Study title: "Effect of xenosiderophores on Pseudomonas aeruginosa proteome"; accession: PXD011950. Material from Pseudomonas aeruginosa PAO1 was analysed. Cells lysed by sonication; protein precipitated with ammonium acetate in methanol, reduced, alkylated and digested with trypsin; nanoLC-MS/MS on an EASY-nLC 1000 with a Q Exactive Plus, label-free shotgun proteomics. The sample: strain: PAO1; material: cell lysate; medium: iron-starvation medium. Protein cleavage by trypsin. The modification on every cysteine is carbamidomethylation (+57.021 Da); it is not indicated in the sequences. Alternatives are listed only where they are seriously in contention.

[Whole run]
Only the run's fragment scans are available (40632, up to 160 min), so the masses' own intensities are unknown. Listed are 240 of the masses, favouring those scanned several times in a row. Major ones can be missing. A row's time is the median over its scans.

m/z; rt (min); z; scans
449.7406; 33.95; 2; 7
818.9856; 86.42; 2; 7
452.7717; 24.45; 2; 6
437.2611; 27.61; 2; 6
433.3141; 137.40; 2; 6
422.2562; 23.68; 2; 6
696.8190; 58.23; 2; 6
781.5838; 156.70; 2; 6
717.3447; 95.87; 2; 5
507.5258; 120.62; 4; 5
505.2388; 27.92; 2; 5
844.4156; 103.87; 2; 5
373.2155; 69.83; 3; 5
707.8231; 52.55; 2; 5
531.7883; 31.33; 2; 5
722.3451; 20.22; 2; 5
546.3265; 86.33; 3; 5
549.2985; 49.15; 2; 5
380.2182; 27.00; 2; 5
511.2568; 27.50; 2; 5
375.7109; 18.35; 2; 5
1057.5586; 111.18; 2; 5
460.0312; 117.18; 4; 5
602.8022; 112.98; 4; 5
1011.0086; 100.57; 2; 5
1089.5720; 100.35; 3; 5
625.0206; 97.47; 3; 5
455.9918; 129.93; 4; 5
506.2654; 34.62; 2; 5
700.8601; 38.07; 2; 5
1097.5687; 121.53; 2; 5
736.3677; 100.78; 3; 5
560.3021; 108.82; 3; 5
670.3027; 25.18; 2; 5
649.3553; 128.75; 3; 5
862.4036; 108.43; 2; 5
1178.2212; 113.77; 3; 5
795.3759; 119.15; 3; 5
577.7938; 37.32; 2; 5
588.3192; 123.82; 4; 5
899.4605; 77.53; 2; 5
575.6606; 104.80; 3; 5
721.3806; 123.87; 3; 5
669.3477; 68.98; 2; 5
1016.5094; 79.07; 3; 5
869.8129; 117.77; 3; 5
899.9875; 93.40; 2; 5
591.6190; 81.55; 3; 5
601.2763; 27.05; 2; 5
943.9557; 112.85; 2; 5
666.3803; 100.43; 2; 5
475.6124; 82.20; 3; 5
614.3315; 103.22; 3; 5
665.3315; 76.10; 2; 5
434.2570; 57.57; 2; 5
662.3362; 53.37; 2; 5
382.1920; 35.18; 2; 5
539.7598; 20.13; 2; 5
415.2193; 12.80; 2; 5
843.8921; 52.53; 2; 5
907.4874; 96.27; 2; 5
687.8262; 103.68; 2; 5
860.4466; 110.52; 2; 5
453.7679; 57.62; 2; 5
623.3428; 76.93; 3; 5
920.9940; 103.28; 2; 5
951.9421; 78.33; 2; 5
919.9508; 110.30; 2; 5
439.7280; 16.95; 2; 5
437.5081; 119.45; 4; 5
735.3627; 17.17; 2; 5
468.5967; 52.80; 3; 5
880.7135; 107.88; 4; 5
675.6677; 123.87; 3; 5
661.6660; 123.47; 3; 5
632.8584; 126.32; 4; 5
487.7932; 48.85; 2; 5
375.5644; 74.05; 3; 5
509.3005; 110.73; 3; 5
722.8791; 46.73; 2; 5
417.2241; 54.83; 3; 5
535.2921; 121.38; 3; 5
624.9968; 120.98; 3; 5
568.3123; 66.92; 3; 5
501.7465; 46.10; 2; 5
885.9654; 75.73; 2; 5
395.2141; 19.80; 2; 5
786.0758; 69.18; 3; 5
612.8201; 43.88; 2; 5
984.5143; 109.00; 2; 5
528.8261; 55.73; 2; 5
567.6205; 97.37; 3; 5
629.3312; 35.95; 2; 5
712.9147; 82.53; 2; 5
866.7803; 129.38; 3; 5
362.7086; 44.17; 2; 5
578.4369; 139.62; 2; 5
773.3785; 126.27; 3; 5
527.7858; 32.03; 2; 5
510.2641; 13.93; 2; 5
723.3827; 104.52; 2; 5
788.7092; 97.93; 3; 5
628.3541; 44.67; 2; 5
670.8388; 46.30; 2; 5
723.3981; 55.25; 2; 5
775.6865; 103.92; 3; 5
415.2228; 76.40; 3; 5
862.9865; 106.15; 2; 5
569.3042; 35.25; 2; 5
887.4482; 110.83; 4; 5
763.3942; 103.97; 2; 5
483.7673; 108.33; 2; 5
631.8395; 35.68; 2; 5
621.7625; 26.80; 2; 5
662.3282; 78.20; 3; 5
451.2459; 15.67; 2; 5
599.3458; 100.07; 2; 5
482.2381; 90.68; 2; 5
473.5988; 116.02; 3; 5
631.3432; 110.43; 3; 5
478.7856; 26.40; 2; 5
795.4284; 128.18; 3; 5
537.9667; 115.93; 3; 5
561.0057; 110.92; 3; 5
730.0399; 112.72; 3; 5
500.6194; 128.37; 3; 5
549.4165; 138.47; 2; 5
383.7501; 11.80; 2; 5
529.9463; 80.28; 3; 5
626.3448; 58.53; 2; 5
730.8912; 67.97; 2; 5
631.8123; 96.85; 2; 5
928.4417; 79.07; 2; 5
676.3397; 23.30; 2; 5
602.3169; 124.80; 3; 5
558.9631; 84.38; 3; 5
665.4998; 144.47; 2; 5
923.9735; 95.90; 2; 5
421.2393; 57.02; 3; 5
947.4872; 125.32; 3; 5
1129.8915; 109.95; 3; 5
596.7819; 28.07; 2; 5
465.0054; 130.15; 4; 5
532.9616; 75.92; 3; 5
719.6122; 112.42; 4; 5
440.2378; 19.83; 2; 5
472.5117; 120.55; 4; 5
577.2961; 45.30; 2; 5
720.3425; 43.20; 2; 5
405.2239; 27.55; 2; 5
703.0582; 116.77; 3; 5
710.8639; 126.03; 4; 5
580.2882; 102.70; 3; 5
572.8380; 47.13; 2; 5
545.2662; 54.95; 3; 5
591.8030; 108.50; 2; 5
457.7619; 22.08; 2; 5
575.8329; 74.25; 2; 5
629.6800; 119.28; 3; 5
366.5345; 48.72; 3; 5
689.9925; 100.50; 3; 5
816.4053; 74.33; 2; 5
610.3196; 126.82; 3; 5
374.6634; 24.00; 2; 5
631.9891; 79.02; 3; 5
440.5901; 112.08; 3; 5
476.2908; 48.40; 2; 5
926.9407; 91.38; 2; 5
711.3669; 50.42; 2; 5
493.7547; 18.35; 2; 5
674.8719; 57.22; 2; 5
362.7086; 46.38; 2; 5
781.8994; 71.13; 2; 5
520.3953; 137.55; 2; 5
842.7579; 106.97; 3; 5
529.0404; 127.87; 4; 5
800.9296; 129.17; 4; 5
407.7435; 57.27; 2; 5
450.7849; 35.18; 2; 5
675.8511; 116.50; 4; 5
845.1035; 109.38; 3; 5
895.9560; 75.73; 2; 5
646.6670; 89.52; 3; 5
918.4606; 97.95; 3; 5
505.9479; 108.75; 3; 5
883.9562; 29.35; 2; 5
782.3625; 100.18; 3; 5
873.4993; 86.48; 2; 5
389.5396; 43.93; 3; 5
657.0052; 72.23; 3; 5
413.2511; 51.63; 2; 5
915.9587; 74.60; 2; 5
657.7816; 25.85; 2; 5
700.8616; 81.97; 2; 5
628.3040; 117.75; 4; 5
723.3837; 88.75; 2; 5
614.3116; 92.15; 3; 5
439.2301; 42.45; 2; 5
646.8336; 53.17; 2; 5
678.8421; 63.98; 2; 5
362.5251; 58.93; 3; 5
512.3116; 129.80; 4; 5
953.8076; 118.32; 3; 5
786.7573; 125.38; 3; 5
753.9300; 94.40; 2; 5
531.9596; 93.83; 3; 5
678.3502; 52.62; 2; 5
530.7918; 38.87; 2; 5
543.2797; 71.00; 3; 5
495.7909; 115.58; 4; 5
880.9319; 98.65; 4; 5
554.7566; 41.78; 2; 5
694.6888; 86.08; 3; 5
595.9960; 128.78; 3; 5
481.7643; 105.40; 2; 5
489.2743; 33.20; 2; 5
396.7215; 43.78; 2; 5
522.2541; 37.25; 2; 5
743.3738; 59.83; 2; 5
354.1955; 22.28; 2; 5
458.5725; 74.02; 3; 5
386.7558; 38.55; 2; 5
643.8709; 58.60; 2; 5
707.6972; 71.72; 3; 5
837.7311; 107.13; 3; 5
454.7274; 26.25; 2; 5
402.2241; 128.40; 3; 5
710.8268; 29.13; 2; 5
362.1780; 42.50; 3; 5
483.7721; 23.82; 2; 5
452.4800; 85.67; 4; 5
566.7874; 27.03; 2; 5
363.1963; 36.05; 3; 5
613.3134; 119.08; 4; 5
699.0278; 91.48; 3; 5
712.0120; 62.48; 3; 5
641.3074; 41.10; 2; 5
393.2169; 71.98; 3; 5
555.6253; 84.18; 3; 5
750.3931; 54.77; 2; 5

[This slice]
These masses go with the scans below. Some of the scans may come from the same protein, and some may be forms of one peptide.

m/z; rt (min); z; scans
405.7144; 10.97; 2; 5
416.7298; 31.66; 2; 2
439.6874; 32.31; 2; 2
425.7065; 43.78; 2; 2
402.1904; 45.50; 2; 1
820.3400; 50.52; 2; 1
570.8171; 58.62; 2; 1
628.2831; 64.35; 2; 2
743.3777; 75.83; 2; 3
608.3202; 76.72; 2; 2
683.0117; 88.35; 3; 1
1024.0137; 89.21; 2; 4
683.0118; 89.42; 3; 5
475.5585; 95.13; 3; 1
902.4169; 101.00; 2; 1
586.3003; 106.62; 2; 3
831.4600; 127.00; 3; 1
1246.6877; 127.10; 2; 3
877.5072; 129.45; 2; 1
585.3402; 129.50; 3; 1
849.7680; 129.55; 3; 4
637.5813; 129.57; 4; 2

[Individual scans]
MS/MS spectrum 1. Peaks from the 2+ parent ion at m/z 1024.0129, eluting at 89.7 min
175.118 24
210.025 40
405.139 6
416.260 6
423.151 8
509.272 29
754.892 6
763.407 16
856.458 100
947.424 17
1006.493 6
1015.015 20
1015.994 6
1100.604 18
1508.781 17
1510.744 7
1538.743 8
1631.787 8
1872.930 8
Leading candidate: GYDSVPGRDLQLSGGELQR
Match confidence: probable, 90%
Protein: Probable ATP-binding component of ABC transporter (PA4223, Q9HWG6)
Peak assignments: 175.118: y1, 405.139: b4-H2O, 416.260: y3, 423.151: b4, 754.892: y14-NH3++, 763.407: y14++, 856.458: y16++, 947.424: b9, 1015.015: prec-H2O++, 1100.604: y10, 1508.781: y14-NH3, 1631.787: b16, 1872.930: b18

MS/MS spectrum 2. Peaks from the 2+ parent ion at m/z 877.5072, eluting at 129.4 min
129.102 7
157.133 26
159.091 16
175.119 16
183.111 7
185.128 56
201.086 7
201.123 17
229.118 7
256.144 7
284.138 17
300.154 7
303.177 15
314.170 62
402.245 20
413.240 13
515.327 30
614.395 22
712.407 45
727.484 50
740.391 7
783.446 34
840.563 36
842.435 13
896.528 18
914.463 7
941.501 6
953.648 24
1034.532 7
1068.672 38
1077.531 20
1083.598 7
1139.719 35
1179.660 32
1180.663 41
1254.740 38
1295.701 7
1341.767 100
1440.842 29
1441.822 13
Leading candidate: LAEVSDADLILVLVAGR
Match confidence: confident, 99%
Protein: Probable ATP-binding component of ABC transporter (PA4223, Q9HWG6)
Peak assignments: 157.133: a2, 175.119: y1, 185.128: b2, 201.086: int. AE, 201.123: int. EV-CO, 229.118: int. EV, 300.154: int. AEV, 303.177: y3, 314.170: b3, 402.245: y4, 413.240: b4, 515.327: y5, 614.395: y6, 712.407: y14-NH3++, 727.484: y7, 840.563: y8, 953.648: y9, 1068.672: y10, 1139.719: y11, 1254.740: y12, 1341.767: y13, 1440.842: y14

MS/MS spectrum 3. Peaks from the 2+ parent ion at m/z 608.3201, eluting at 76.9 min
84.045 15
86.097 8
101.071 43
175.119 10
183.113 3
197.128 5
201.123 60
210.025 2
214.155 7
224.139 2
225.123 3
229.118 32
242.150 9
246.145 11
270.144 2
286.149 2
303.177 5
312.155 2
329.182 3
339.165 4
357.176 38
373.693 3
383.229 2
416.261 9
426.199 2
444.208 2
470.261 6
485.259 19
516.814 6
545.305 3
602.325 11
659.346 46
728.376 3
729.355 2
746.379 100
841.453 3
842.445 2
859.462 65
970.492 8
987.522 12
Leading candidate: DLQLSGGELQR
Match confidence: confident, 99%
Protein: Probable ATP-binding component of ABC transporter (PA4223, Q9HWG6)
Peak assignments: 84.045: immonium E-H2O, 86.097: immonium L/I, 101.071: immonium Q, 175.119: y1, 201.123: a2, 214.155: int. LQ-CO, 229.118: b2, 242.150: int. LQ, 286.149: y2-NH3, 303.177: y2, 329.182: a3, 339.165: b3-H2O, 357.176: b3, 373.693: y7++, 416.261: y3, 470.261: b4, 485.259: y9-H2O++, 545.305: y4, 602.325: y5, 659.346: y6, 729.355: y7-NH3, 746.379: y7, 841.453: y8-H2O, 859.462: y8, 970.492: y9-NH3, 987.522: y9

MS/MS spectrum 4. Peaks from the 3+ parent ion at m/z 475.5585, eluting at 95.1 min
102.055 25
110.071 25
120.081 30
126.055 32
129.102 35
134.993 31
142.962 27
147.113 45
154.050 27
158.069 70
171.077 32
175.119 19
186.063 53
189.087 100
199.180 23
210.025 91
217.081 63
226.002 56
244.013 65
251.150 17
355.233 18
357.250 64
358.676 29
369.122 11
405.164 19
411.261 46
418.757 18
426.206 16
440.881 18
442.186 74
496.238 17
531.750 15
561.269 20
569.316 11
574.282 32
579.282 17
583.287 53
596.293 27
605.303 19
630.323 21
Leading candidate: no confident match

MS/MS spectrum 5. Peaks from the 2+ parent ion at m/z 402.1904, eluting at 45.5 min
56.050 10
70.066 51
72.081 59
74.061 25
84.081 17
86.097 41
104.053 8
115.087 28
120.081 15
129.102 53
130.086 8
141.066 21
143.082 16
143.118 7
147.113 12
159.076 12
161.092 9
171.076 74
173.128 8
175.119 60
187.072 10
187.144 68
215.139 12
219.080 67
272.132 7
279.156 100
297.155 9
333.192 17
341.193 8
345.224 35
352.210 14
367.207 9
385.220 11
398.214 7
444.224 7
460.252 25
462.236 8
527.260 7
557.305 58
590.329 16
Leading candidate: DMPDAVR
Match confidence: likely, 75%
Protein: Probable ATP-binding component of ABC transporter (PA4223, Q9HWG6), if the peptide is right
Peak assignments: 70.066: immonium P, 72.081: immonium V, 104.053: immonium M, 159.076: int. DA-CO, 175.119: y1, 187.072: int. DA, 219.080: a2, 279.156: y5++, 345.224: y3, 460.252: y4, 557.305: y5

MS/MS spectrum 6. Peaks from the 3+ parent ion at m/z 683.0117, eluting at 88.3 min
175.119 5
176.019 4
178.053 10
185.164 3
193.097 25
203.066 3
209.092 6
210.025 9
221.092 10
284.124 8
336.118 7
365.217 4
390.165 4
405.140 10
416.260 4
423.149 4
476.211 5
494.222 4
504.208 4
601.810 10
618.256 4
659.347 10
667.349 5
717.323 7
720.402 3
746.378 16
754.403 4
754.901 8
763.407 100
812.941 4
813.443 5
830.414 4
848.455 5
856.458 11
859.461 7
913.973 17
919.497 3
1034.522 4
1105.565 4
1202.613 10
Same neutral mass as scan 1, at another charge. Shared peaks include that scan's b4, y1, y3, y14++ and y16++.
Leading candidate: GYDSVPGRDLQLSGGELQR
Match confidence: confident, 99%
Protein: Probable ATP-binding component of ABC transporter (PA4223, Q9HWG6)
Peak assignments: 175.119: y1, 193.097: a2, 203.066: int. DS, 221.092: b2, 336.118: b3, 405.140: b4-H2O, 416.260: y3, 423.149: b4, 504.208: b5-H2O, 659.347: y6, 667.349: int. PGRDLQ, 746.378: y7, 754.403: y14-H2O++, 754.901: y14-NH3++, 763.407: y14++, 812.941: y15++, 813.443: y15++ isotope, 856.458: y16++, 859.461: y8, 913.973: y17++

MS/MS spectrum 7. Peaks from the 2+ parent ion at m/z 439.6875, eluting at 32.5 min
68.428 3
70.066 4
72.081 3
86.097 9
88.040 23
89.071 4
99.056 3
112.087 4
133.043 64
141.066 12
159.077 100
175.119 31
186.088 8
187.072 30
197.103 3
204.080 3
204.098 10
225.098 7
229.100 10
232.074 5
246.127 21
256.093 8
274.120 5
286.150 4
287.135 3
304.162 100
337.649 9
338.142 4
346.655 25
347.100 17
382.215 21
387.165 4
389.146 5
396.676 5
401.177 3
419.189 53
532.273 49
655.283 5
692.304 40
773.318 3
Leading candidate: DACLDER
Match confidence: confident, 99%
Protein: Probable ATP-binding component of ABC transporter (PA4223, Q9HWG6)
Peak assignments: 86.097: immonium L/I, 88.040: a1, 112.087: immonium R-NH3, 133.043: immonium C(cam), 159.077: a2, 175.119: y1, 187.072: b2, 204.080: int. AC-CO, 232.074: int. AC, 246.127: int. CL-CO, 274.120: int. CL, 286.150: y2-H2O, 287.135: y2-NH3, 304.162: y2, 337.649: y5-H2O++, 338.142: y5-NH3++, 346.655: y5++, 347.100: b3, 389.146: int. CLD, 401.177: y3-H2O, 419.189: y3, 532.273: y4, 692.304: y5

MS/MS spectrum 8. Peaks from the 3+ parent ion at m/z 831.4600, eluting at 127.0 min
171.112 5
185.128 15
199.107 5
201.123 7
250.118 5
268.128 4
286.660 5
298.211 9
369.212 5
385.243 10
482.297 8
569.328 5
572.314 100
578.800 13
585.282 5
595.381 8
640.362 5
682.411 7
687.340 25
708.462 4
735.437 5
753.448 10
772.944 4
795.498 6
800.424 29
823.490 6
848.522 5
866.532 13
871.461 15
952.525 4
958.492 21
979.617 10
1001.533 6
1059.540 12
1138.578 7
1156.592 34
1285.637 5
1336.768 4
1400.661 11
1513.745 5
Leading candidate: ALLSPASLLLLDEPTSALDPQTAR
Match confidence: confident, 99%
Protein: Probable ATP-binding component of ABC transporter (PA4223, Q9HWG6)
Peak assignments: 171.112: int. PT-CO, 185.128: b2, 199.107: int. PT, 201.123: int. LS, 286.660: y5++, 298.211: b3, 369.212: int. LSPA, 385.243: b4, 482.297: b5, 572.314: y5, 578.800: y11++, 585.282: int. PTSALD, 595.381: int. PASLLL, 640.362: b7, 687.340: y6, 735.437: b8-H2O, 753.448: b8, 800.424: y7, 848.522: b9-H2O, 866.532: b9, 871.461: y8, 958.492: y9, 979.617: b10, 1059.540: y10, 1138.578: y11-H2O, 1156.592: y11, 1285.637: y12, 1336.768: b13, 1400.661: y13, 1513.745: y14

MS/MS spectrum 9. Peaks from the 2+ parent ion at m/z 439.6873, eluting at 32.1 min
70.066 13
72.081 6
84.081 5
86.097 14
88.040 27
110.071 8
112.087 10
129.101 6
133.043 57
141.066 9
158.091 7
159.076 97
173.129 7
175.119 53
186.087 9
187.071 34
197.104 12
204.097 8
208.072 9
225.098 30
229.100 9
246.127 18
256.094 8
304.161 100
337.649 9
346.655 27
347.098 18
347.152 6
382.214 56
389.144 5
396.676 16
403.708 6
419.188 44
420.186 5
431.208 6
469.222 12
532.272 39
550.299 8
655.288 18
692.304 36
The same precursor as scan 7 and at about the same time. Shared peaks include scan 7's b2, b3, y1, y2, y3, y4, y5 and y5++.
Leading candidate: DACLDER
Match confidence: confident, 98%
Protein: Probable ATP-binding component of ABC transporter (PA4223, Q9HWG6)
Peak assignments: 86.097: immonium L/I, 88.040: a1, 112.087: immonium R-NH3, 133.043: immonium C(cam), 158.091: y1-NH3, 159.076: a2, 175.119: y1, 187.071: b2, 304.161: y2, 337.649: y5-H2O++, 346.655: y5++, 347.098: b3, 419.188: y3, 532.272: y4, 692.304: y5

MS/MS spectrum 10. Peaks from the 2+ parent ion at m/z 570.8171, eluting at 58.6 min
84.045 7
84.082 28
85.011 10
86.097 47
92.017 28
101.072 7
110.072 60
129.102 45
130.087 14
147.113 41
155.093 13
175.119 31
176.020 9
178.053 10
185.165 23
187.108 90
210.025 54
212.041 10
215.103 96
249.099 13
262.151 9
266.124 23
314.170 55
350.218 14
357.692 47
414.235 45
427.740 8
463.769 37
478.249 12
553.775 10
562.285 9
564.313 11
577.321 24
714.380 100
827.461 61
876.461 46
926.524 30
Leading candidate: DVVIHVTTEK
Match confidence: confident, 99%
Protein: Uncharacterized protein PA1579 (PA1579, Q9I3D8)
Peak assignments: 84.045: immonium E-H2O, 84.082: immonium K-NH3, 86.097: immonium L/I, 110.072: immonium H, 129.102: y1-H2O, 130.087: y1-NH3, 147.113: y1, 187.108: a2, 215.103: b2, 314.170: b3, 350.218: int. VIH, 357.692: y6++, 414.235: y7++, 463.769: y8++, 478.249: y4, 564.313: b5, 577.321: y5, 714.380: y6, 827.461: y7, 926.524: y8

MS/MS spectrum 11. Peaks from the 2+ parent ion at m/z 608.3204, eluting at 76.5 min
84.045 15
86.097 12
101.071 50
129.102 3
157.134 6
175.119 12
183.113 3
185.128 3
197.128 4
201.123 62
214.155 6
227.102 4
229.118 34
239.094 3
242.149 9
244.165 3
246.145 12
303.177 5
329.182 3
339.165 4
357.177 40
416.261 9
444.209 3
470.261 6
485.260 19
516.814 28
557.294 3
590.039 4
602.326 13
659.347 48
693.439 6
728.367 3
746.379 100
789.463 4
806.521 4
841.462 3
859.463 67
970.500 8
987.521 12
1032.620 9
The same precursor as scan 3 and at about the same time. Recurring here: that scan's y1, y2, y3, y5, y6, y7, y8 and y9.
Leading candidate: DLQLSGGELQR
Match confidence: confident, 99%
Protein: Probable ATP-binding component of ABC transporter (PA4223, Q9HWG6)
Peak assignments: 84.045: immonium E-H2O, 86.097: immonium L/I, 101.071: immonium Q, 175.119: y1, 201.123: a2, 214.155: int. LQ-CO, 229.118: b2, 242.149: int. LQ, 303.177: y2, 329.182: a3, 339.165: b3-H2O, 357.177: b3, 416.261: y3, 470.261: b4, 485.260: y9-H2O++, 557.294: b5, 602.326: y5, 659.347: y6, 728.367: y7-H2O, 746.379: y7, 859.463: y8, 970.500: y9-NH3, 987.521: y9

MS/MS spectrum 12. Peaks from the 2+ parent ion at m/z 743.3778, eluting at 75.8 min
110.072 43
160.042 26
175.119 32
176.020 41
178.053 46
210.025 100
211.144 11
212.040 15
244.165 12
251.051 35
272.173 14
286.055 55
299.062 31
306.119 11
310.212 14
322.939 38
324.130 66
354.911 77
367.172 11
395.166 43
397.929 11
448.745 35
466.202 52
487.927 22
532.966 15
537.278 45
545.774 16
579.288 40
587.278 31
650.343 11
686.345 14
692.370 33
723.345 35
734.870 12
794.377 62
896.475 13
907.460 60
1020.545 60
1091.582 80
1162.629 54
Leading candidate: GEHAALLAADGAYAR
Match confidence: confident, 99%
Protein: Probable ATP-binding component of ABC transporter (PA4223, Q9HWG6)
Peak assignments: 110.072: immonium H, 175.119: y1, 306.119: b3-H2O, 324.130: b3, 367.172: a4, 395.166: b4, 466.202: b5, 537.278: y5, 579.288: b6, 650.343: y13++, 692.370: b7, 723.345: y7, 794.377: y8, 907.460: y9, 1020.545: y10, 1091.582: y11, 1162.629: y12

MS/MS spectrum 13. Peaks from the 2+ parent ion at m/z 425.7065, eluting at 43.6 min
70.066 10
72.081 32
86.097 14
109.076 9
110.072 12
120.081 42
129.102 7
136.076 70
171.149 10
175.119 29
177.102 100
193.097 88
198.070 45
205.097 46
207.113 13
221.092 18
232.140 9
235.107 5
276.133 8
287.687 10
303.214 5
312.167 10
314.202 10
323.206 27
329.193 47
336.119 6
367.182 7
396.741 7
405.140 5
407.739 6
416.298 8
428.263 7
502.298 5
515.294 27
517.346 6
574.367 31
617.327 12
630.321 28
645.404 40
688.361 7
Relative to scan 6, the neutral mass is about 1196.61 Da lighter. The peaks in common include scan 6's b2, b3 and y1.
Leading candidate: GYDSVPGR
Match confidence: confident, 99%
Protein: Probable ATP-binding component of ABC transporter (PA4223, Q9HWG6)
Peak assignments: 70.066: immonium P, 72.081: immonium V, 136.076: immonium Y, 175.119: y1, 193.097: a2, 221.092: b2, 232.140: y2, 312.167: y3-NH3, 329.193: y3, 336.119: b3, 405.140: b4-H2O, 428.263: y4, 515.294: y5, 630.321: y6
Another precursor seems to contribute: GFAGTIKR, 2+, precursor 425.25. Ions: 205.097: b2, 276.133: b3, 303.214: y2, 416.298: y3, 517.346: y4, 574.367: y5, 645.404: y6

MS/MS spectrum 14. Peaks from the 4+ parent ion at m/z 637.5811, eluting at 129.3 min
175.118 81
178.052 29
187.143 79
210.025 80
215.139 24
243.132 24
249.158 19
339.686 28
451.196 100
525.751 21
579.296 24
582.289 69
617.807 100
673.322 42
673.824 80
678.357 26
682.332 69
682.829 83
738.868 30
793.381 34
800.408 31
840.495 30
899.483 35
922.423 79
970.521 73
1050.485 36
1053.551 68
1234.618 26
Leading candidate: GVTDIKADVATIEALQEDVKGSCK
Match confidence: confident, 99%
Protein: Uncharacterized protein PA1579 (PA1579, Q9I3D8)
Peak assignments: 187.143: int. TI-CO, 215.139: int. TI, 243.132: int. IE, 339.686: y6++, 451.196: y4, 525.751: y9++, 579.296: y5, 582.289: y10++, 617.807: y11++, 673.322: y12-H2O++, 673.824: y12-NH3++, 678.357: y6, 682.332: y12++, 682.829: y12++ isotope, 738.868: y13++, 793.381: y7, 800.408: b8, 899.483: b9, 922.423: y8, 970.521: b10, 1050.485: y9, 1053.551: b11-H2O, 1234.618: y11

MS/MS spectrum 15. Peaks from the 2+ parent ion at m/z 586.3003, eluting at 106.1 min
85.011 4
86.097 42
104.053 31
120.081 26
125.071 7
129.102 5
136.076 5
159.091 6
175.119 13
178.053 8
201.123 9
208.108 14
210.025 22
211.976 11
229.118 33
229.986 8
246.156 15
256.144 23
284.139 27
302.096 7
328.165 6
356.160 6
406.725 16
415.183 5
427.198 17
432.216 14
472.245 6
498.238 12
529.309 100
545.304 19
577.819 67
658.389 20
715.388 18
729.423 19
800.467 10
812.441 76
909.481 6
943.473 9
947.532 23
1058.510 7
Leading candidate: IDMPWPVTGR
Match confidence: confident, 99%
Protein: Uncharacterized protein PA1579 (PA1579, Q9I3D8)
Peak assignments: 86.097: immonium L/I, 104.053: immonium M, 159.091: immonium W, 175.119: y1, 201.123: a2, 229.118: b2, 256.144: int. PW-CO, 284.139: int. PW, 406.725: y7++, 415.183: int. MPW, 472.245: y8++, 529.309: y5, 715.388: y6, 812.441: y7, 943.473: y8, 1058.510: y9
Another precursor seems to contribute: QPFAALLGEAR, 2+, precursor 586.83. Ions: 246.156: y2, 545.304: y5, 658.389: y6, 729.423: y7, 800.467: y8, 947.532: y9

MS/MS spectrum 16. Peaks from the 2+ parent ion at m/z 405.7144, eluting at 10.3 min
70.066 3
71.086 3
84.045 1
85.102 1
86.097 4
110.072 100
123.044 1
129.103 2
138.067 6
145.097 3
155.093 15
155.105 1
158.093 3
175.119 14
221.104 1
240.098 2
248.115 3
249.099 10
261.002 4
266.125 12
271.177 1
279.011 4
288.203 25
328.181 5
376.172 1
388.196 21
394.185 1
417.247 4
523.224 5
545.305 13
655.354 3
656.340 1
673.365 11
Leading candidate: HAANEIR
Match confidence: confident, 98%
Protein: DNA 3'-5' helicase (CAZ10_23120, A0A241XM19)
Peak assignments: 84.045: immonium E-H2O, 86.097: immonium L/I, 110.072: immonium H, 158.093: y1-NH3, 175.119: y1, 271.177: y2-NH3, 288.203: y2, 328.181: y6-H2O++, 376.172: b4-H2O, 394.185: b4, 417.247: y3, 523.224: b5, 655.354: y6-H2O, 656.340: y6-NH3, 673.365: y6

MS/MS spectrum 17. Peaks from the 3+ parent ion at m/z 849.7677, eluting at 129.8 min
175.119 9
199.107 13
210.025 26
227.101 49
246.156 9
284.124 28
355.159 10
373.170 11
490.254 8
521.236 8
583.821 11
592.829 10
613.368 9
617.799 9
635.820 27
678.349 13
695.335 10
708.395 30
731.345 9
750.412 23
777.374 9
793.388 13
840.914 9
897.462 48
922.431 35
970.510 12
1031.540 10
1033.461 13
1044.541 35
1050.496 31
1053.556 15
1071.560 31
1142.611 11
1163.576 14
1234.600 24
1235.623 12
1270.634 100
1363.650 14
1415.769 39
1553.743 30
Same neutral mass as scan 14, at another charge and at about the same time. Shared peaks include that scan's b10, y6, y7, y8, y9, y11 and y11++.
Leading candidate: GVTDIKADVATIEALQEDVKGSCK
Match confidence: probable, 90%
Protein: Uncharacterized protein PA1579 (PA1579, Q9I3D8)
Peak assignments: 355.159: b4-H2O, 373.170: b4, 583.821: b12-H2O++, 592.829: b12++, 617.799: y11++, 678.349: y6, 793.388: y7, 922.431: y8, 970.510: b10, 1031.540: y19++, 1033.461: y9-NH3, 1050.496: y9, 1053.556: b11-H2O, 1071.560: b11, 1163.576: y10, 1234.600: y11, 1363.650: y12

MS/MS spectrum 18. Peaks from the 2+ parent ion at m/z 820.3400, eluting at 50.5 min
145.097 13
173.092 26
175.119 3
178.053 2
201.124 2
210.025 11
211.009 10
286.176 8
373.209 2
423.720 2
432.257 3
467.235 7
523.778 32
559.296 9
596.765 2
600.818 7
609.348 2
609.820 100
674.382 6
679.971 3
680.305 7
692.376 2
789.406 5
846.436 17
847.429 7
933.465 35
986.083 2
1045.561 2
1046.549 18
Leading candidate: no confident match

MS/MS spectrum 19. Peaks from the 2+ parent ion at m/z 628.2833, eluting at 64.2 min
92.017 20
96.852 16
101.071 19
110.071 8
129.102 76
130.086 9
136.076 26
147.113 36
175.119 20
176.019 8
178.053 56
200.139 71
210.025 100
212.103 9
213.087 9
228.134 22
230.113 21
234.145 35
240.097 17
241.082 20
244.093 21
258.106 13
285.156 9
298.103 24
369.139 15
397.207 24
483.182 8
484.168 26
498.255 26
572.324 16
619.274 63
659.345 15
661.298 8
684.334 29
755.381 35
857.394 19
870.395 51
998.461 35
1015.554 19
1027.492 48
Leading candidate: QEGADAWTYSK
Match confidence: confident, 99%
Protein: Uncharacterized protein PA1579 (PA1579, Q9I3D8)
Peak assignments: 101.071: a1, 129.102: y1-H2O, 130.086: y1-NH3, 136.076: immonium Y, 147.113: y1, 230.113: a2, 234.145: y2, 240.097: b2-H2O, 241.082: b2-NH3, 244.093: int. GAD, 258.106: b2, 298.103: b3-NH3, 369.139: b4-NH3, 397.207: y3, 483.182: b5-H2O, 484.168: b5-NH3, 498.255: y4, 619.274: prec-H2O++, 684.334: y5, 870.395: y7, 998.461: y9

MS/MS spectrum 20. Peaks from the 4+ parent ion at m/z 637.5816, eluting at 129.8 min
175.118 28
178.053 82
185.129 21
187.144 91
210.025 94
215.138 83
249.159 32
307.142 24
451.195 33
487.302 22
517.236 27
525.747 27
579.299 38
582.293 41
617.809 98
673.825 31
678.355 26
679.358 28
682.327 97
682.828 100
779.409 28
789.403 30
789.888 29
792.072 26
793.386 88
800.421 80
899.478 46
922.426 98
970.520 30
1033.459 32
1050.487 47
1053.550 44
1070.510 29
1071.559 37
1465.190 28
The same precursor as scan 14 and at about the same time. Shared peaks include that scan's y6, y7, y8, y9, y9++, y10++, y11++ and y12++.
Leading candidate: GVTDIKADVATIEALQEDVKGSCK
Match confidence: confident, 99%
Protein: Uncharacterized protein PA1579 (PA1579, Q9I3D8)
Peak assignments: 185.129: int. AL, 187.144: int. TI-CO, 215.138: int. TI, 307.142: y2, 451.195: y4, 517.236: y9-NH3++, 525.747: y9++, 579.299: y5, 582.293: y10++, 617.809: y11++, 673.825: y12-NH3++, 678.355: y6, 682.327: y12++, 682.828: y12++ isotope, 789.403: y14++, 793.386: y7, 800.421: b8, 899.478: b9, 922.426: y8, 970.520: b10, 1033.459: y9-NH3, 1050.487: y9, 1053.550: b11-H2O, 1071.559: b11

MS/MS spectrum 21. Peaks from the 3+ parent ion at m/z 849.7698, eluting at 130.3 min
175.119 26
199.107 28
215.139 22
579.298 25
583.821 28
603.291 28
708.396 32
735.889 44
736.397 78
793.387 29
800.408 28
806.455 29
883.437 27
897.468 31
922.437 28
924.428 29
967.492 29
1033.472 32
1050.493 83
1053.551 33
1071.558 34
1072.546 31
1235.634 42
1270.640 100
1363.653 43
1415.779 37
Same precursor as scan 17. Recurring here: scan 17's b11, y7, y8, y9 and y12.
Leading candidate: GVTDIKADVATIEALQEDVKGSCK
Match confidence: probable, 90%
Protein: Uncharacterized protein PA1579 (PA1579, Q9I3D8)
Peak assignments: 215.139: int. TI, 579.298: y5, 583.821: b12-H2O++, 793.387: y7, 800.408: b8, 922.437: y8, 967.492: y18++, 1033.472: y9-NH3, 1050.493: y9, 1053.551: b11-H2O, 1071.558: b11, 1363.653: y12

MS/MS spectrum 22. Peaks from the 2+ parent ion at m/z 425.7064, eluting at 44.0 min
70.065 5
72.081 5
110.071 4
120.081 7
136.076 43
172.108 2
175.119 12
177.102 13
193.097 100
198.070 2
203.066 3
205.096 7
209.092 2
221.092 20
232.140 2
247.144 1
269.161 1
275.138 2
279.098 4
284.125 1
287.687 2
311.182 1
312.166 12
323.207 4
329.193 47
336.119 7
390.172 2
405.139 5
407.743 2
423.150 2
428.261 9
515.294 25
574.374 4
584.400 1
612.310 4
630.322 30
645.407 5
Same precursor as scan 13 and at about the same time. The peaks in common include that scan's b2, b3, y1, y2, y3, y4, y5 and y6.
Leading candidate: GYDSVPGR
Match confidence: confident, 99%
Protein: Probable ATP-binding component of ABC transporter (PA4223, Q9HWG6)
Peak assignments: 70.065: immonium P, 72.081: immonium V, 136.076: immonium Y, 175.119: y1, 193.097: a2, 203.066: int. DS, 221.092: b2, 232.140: y2, 279.098: int. YD, 311.182: y3-H2O, 312.166: y3-NH3, 329.193: y3, 336.119: b3, 405.139: b4-H2O, 423.150: b4, 428.261: y4, 515.294: y5, 612.310: y6-H2O, 630.322: y6

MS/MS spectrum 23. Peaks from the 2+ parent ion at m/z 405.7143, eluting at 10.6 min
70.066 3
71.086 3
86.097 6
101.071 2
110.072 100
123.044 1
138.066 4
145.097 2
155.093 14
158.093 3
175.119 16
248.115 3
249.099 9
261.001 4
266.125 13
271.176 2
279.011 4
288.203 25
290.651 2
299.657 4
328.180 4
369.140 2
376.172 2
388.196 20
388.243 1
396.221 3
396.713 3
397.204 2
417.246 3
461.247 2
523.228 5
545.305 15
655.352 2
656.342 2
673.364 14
The same precursor as scan 16 and at about the same time. Recurring here: that scan's b5, y1, y2, y3 and y6.
Leading candidate: HAANEIR
Match confidence: probable, 95%
Protein: DNA 3'-5' helicase (CAZ10_23120, A0A241XM19)
Peak assignments: 86.097: immonium L/I, 110.072: immonium H, 158.093: y1-NH3, 175.119: y1, 271.176: y2-NH3, 288.203: y2, 328.180: y6-H2O++, 376.172: b4-H2O, 396.713: prec-H2O++, 397.204: prec-NH3++, 417.246: y3, 523.228: b5, 655.352: y6-H2O, 656.342: y6-NH3, 673.364: y6

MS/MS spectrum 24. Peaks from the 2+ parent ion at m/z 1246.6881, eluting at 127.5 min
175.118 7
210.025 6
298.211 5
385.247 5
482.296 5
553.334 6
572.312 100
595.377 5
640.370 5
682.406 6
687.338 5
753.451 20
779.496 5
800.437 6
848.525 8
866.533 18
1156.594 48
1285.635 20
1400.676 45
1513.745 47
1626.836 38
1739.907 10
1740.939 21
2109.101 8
The same neutral mass as scan 8, at another charge. Recurring here: scan 8's b9, y5, y6, y7, y11, y12, y13 and y14.
Leading candidate: ALLSPASLLLLDEPTSALDPQTAR
Match confidence: confident, 99%
Protein: Probable ATP-binding component of ABC transporter (PA4223, Q9HWG6)
Peak assignments: 175.118: y1, 298.211: b3, 385.247: b4, 482.296: b5, 553.334: b6, 572.312: y5, 595.377: int. PASLLL, 640.370: b7, 687.338: y6, 753.451: b8, 800.437: y7, 848.525: b9-H2O, 866.533: b9, 1156.594: y11, 1285.635: y12, 1400.676: y13, 1513.745: y14, 1626.836: y15, 1739.907: y16

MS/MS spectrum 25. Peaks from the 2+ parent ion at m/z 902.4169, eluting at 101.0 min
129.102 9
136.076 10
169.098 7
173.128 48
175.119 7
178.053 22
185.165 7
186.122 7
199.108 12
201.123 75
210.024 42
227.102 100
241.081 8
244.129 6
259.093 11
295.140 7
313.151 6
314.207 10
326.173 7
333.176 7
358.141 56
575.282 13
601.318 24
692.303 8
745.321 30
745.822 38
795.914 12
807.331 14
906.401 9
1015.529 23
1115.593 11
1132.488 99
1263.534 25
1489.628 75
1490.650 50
Leading candidate: no reliable match

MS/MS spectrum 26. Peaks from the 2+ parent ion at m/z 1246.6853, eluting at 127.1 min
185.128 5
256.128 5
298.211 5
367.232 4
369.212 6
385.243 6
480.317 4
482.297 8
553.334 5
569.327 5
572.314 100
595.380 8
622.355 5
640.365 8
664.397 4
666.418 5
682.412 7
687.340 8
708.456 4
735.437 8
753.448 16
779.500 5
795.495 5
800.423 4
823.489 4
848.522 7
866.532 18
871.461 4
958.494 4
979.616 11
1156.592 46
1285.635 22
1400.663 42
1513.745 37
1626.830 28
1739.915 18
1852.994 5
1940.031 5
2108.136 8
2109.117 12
The same neutral mass as scan 8, at another charge and at about the same time. Shared peaks include scan 8's y6, y7, y8, y9, y11, y12, y13 and y14.
Leading candidate: ALLSPASLLLLDEPTSALDPQTAR
Match confidence: confident, 99%
Protein: Probable ATP-binding component of ABC transporter (PA4223, Q9HWG6)
Peak assignments: 185.128: b2, 256.128: int. SPA, 298.211: b3, 367.232: b4-H2O, 369.212: int. LSPA, 385.243: b4, 482.297: b5, 553.334: b6, 572.314: y5, 595.380: int. PASLLL, 622.355: b7-H2O, 640.365: b7, 687.340: y6, 735.437: b8-H2O, 753.448: b8, 800.423: y7, 848.522: b9-H2O, 866.532: b9, 871.461: y8, 958.494: y9, 979.616: b10, 1156.592: y11, 1285.635: y12, 1400.663: y13, 1513.745: y14, 1626.830: y15, 1739.915: y16, 1852.994: y17, 1940.031: y18, 2108.136: y20

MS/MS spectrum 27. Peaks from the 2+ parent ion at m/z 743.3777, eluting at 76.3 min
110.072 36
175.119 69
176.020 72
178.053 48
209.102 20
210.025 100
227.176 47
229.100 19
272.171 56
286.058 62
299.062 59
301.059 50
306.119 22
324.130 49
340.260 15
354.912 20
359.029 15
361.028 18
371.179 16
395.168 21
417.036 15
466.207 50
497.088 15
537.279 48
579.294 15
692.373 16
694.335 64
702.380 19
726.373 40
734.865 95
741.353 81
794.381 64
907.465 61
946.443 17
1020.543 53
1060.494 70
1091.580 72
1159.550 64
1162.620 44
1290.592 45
The same precursor as scan 12 and at about the same time. The peaks in common include scan 12's b7, y1, y5, y8, y9, y10, y11 and y12.
Leading candidate: GEHAALLAADGAYAR
Match confidence: confident, 99%
Protein: Probable ATP-binding component of ABC transporter (PA4223, Q9HWG6)
Peak assignments: 110.072: immonium H, 175.119: y1, 209.102: int. HA, 227.176: int. LL, 306.119: b3-H2O, 324.130: b3, 395.168: b4, 466.207: b5, 537.279: y5, 579.294: b6, 692.373: b7, 734.865: prec-NH3++, 794.381: y8, 907.465: y9, 1020.543: y10, 1091.580: y11, 1162.620: y12

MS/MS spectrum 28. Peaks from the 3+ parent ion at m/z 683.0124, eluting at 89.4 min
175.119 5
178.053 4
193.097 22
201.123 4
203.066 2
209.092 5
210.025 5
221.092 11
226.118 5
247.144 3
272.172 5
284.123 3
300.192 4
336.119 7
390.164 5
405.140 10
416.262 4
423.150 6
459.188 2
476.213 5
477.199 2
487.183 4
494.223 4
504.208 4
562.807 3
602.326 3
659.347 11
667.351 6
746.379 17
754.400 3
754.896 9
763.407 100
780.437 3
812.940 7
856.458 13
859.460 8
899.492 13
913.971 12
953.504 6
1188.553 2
Same precursor as scan 6. Shared peaks include scan 6's y3, y6, y7, y8, y14++, y15++, y16++ and y17++.
Leading candidate: GYDSVPGRDLQLSGGELQR
Match confidence: confident, 99%
Protein: Probable ATP-binding component of ABC transporter (PA4223, Q9HWG6)
Peak assignments: 175.119: y1, 193.097: a2, 201.123: int. LS, 203.066: int. DS, 221.092: b2, 336.119: b3, 405.140: b4-H2O, 416.262: y3, 423.150: b4, 504.208: b5-H2O, 602.326: y5, 659.347: y6, 667.351: int. PGRDLQ, 746.379: y7, 754.400: y14-H2O++, 754.896: y14-NH3++, 763.407: y14++, 812.940: y15++, 856.458: y16++, 859.460: y8, 913.971: y17++, 1188.553: b11

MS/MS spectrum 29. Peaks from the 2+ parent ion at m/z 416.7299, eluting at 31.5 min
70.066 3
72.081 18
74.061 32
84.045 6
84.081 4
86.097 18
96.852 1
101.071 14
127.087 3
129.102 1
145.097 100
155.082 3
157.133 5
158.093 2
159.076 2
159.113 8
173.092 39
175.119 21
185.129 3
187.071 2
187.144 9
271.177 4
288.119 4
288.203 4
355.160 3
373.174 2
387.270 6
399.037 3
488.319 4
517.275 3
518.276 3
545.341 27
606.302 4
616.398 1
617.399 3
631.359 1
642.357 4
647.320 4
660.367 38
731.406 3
Leading candidate: TADGTVIR
Match confidence: confident, 99%
Protein: Uncharacterized protein PA1579 (PA1579, Q9I3D8)
Peak assignments: 72.081: immonium V, 74.061: a1, 86.097: immonium L/I, 145.097: a2, 155.082: b2-H2O, 158.093: y1-NH3, 159.076: int. GT, 173.092: b2, 175.119: y1, 187.071: int. AD, 271.177: y2-NH3, 288.119: b3, 288.203: y2, 373.174: int. DGTV, 387.270: y3, 488.319: y4, 545.341: y5, 642.357: y6-H2O, 660.367: y6, 731.406: y7

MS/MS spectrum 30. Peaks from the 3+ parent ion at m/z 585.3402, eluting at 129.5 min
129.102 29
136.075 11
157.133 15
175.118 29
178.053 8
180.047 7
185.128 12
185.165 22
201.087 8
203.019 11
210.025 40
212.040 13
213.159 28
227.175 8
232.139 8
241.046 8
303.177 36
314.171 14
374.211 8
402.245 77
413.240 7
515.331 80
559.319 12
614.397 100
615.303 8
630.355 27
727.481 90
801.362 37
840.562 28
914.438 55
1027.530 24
The same neutral mass as scan 2, at another charge and at about the same time. The peaks in common include scan 2's b4, y1, y3, y4, y5, y6, y7 and y8.
Leading candidate: LAEVSDADLILVLVAGR
Match confidence: confident, 99%
Protein: Probable ATP-binding component of ABC transporter (PA4223, Q9HWG6)
Peak assignments: 157.133: a2, 175.118: y1, 185.128: b2, 185.165: int. LV-CO, 201.087: int. AE, 213.159: int. LV, 227.175: int. LI, 232.139: y2, 303.177: y3, 314.171: b3, 402.245: y4, 413.240: b4, 515.331: y5, 614.397: y6, 615.303: b6, 727.481: y7, 801.362: b8, 840.562: y8, 914.438: b9, 1027.530: b10

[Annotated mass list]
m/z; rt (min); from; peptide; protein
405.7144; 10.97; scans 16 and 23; HAANEIR; DNA 3'-5' helicase (A0A241XM19)
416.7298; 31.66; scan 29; TADGTVIR; PA1579
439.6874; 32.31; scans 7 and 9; DACLDER; Probable ATP-binding component of ABC transporter (Q9HWG6)
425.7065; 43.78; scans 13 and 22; GYDSVPGR; Probable ATP-binding component of ABC transporter (Q9HWG6)
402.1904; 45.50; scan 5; DMPDAVR (uncertain); Probable ATP-binding component of ABC transporter (Q9HWG6), if the peptide is right
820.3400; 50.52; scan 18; unknown; -
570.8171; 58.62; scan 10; DVVIHVTTEK; PA1579
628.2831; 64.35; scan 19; QEGADAWTYSK; PA1579
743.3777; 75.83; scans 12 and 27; GEHAALLAADGAYAR; Probable ATP-binding component of ABC transporter (Q9HWG6)
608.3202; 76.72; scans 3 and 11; DLQLSGGELQR; Probable ATP-binding component of ABC transporter (Q9HWG6)
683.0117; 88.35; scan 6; GYDSVPGRDLQLSGGELQR; Probable ATP-binding component of ABC transporter (Q9HWG6)
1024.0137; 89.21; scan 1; GYDSVPGRDLQLSGGELQR; Probable ATP-binding component of ABC transporter (Q9HWG6)
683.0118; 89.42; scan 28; GYDSVPGRDLQLSGGELQR; Probable ATP-binding component of ABC transporter (Q9HWG6)
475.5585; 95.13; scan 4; unknown; -
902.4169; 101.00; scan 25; unknown; -
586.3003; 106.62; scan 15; IDMPWPVTGR; PA1579
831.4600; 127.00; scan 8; ALLSPASLLLLDEPTSALDPQTAR; Probable ATP-binding component of ABC transporter (Q9HWG6)
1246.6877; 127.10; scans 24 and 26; ALLSPASLLLLDEPTSALDPQTAR; Probable ATP-binding component of ABC transporter (Q9HWG6)
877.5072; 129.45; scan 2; LAEVSDADLILVLVAGR; Probable ATP-binding component of ABC transporter (Q9HWG6)
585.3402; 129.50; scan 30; LAEVSDADLILVLVAGR; Probable ATP-binding component of ABC transporter (Q9HWG6)
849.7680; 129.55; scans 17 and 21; GVTDIKADVATIEALQEDVKGSCK; PA1579
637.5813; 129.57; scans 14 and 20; GVTDIKADVATIEALQEDVKGSCK; PA1579

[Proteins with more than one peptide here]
- Scans 1, 2, 3, 6, 7, 8, 9, 11, 12, 13, 22, 24, 26, 27, 28 and 30: 7 peptides of Probable ATP-binding component of ABC transporter (PA4223, Q9HWG6). These scans cover residues 441-447, 454-472, 478-501, 523-539 and 544-558 of its 570 residues. Scan 5 may belong here too.
- Scans 10, 14, 15, 17, 19, 20, 21 and 29: 5 peptides of Uncharacterized protein PA1579 (PA1579, Q9I3D8). These scans cover residues 52-75 and 88-126 of its 202 residues.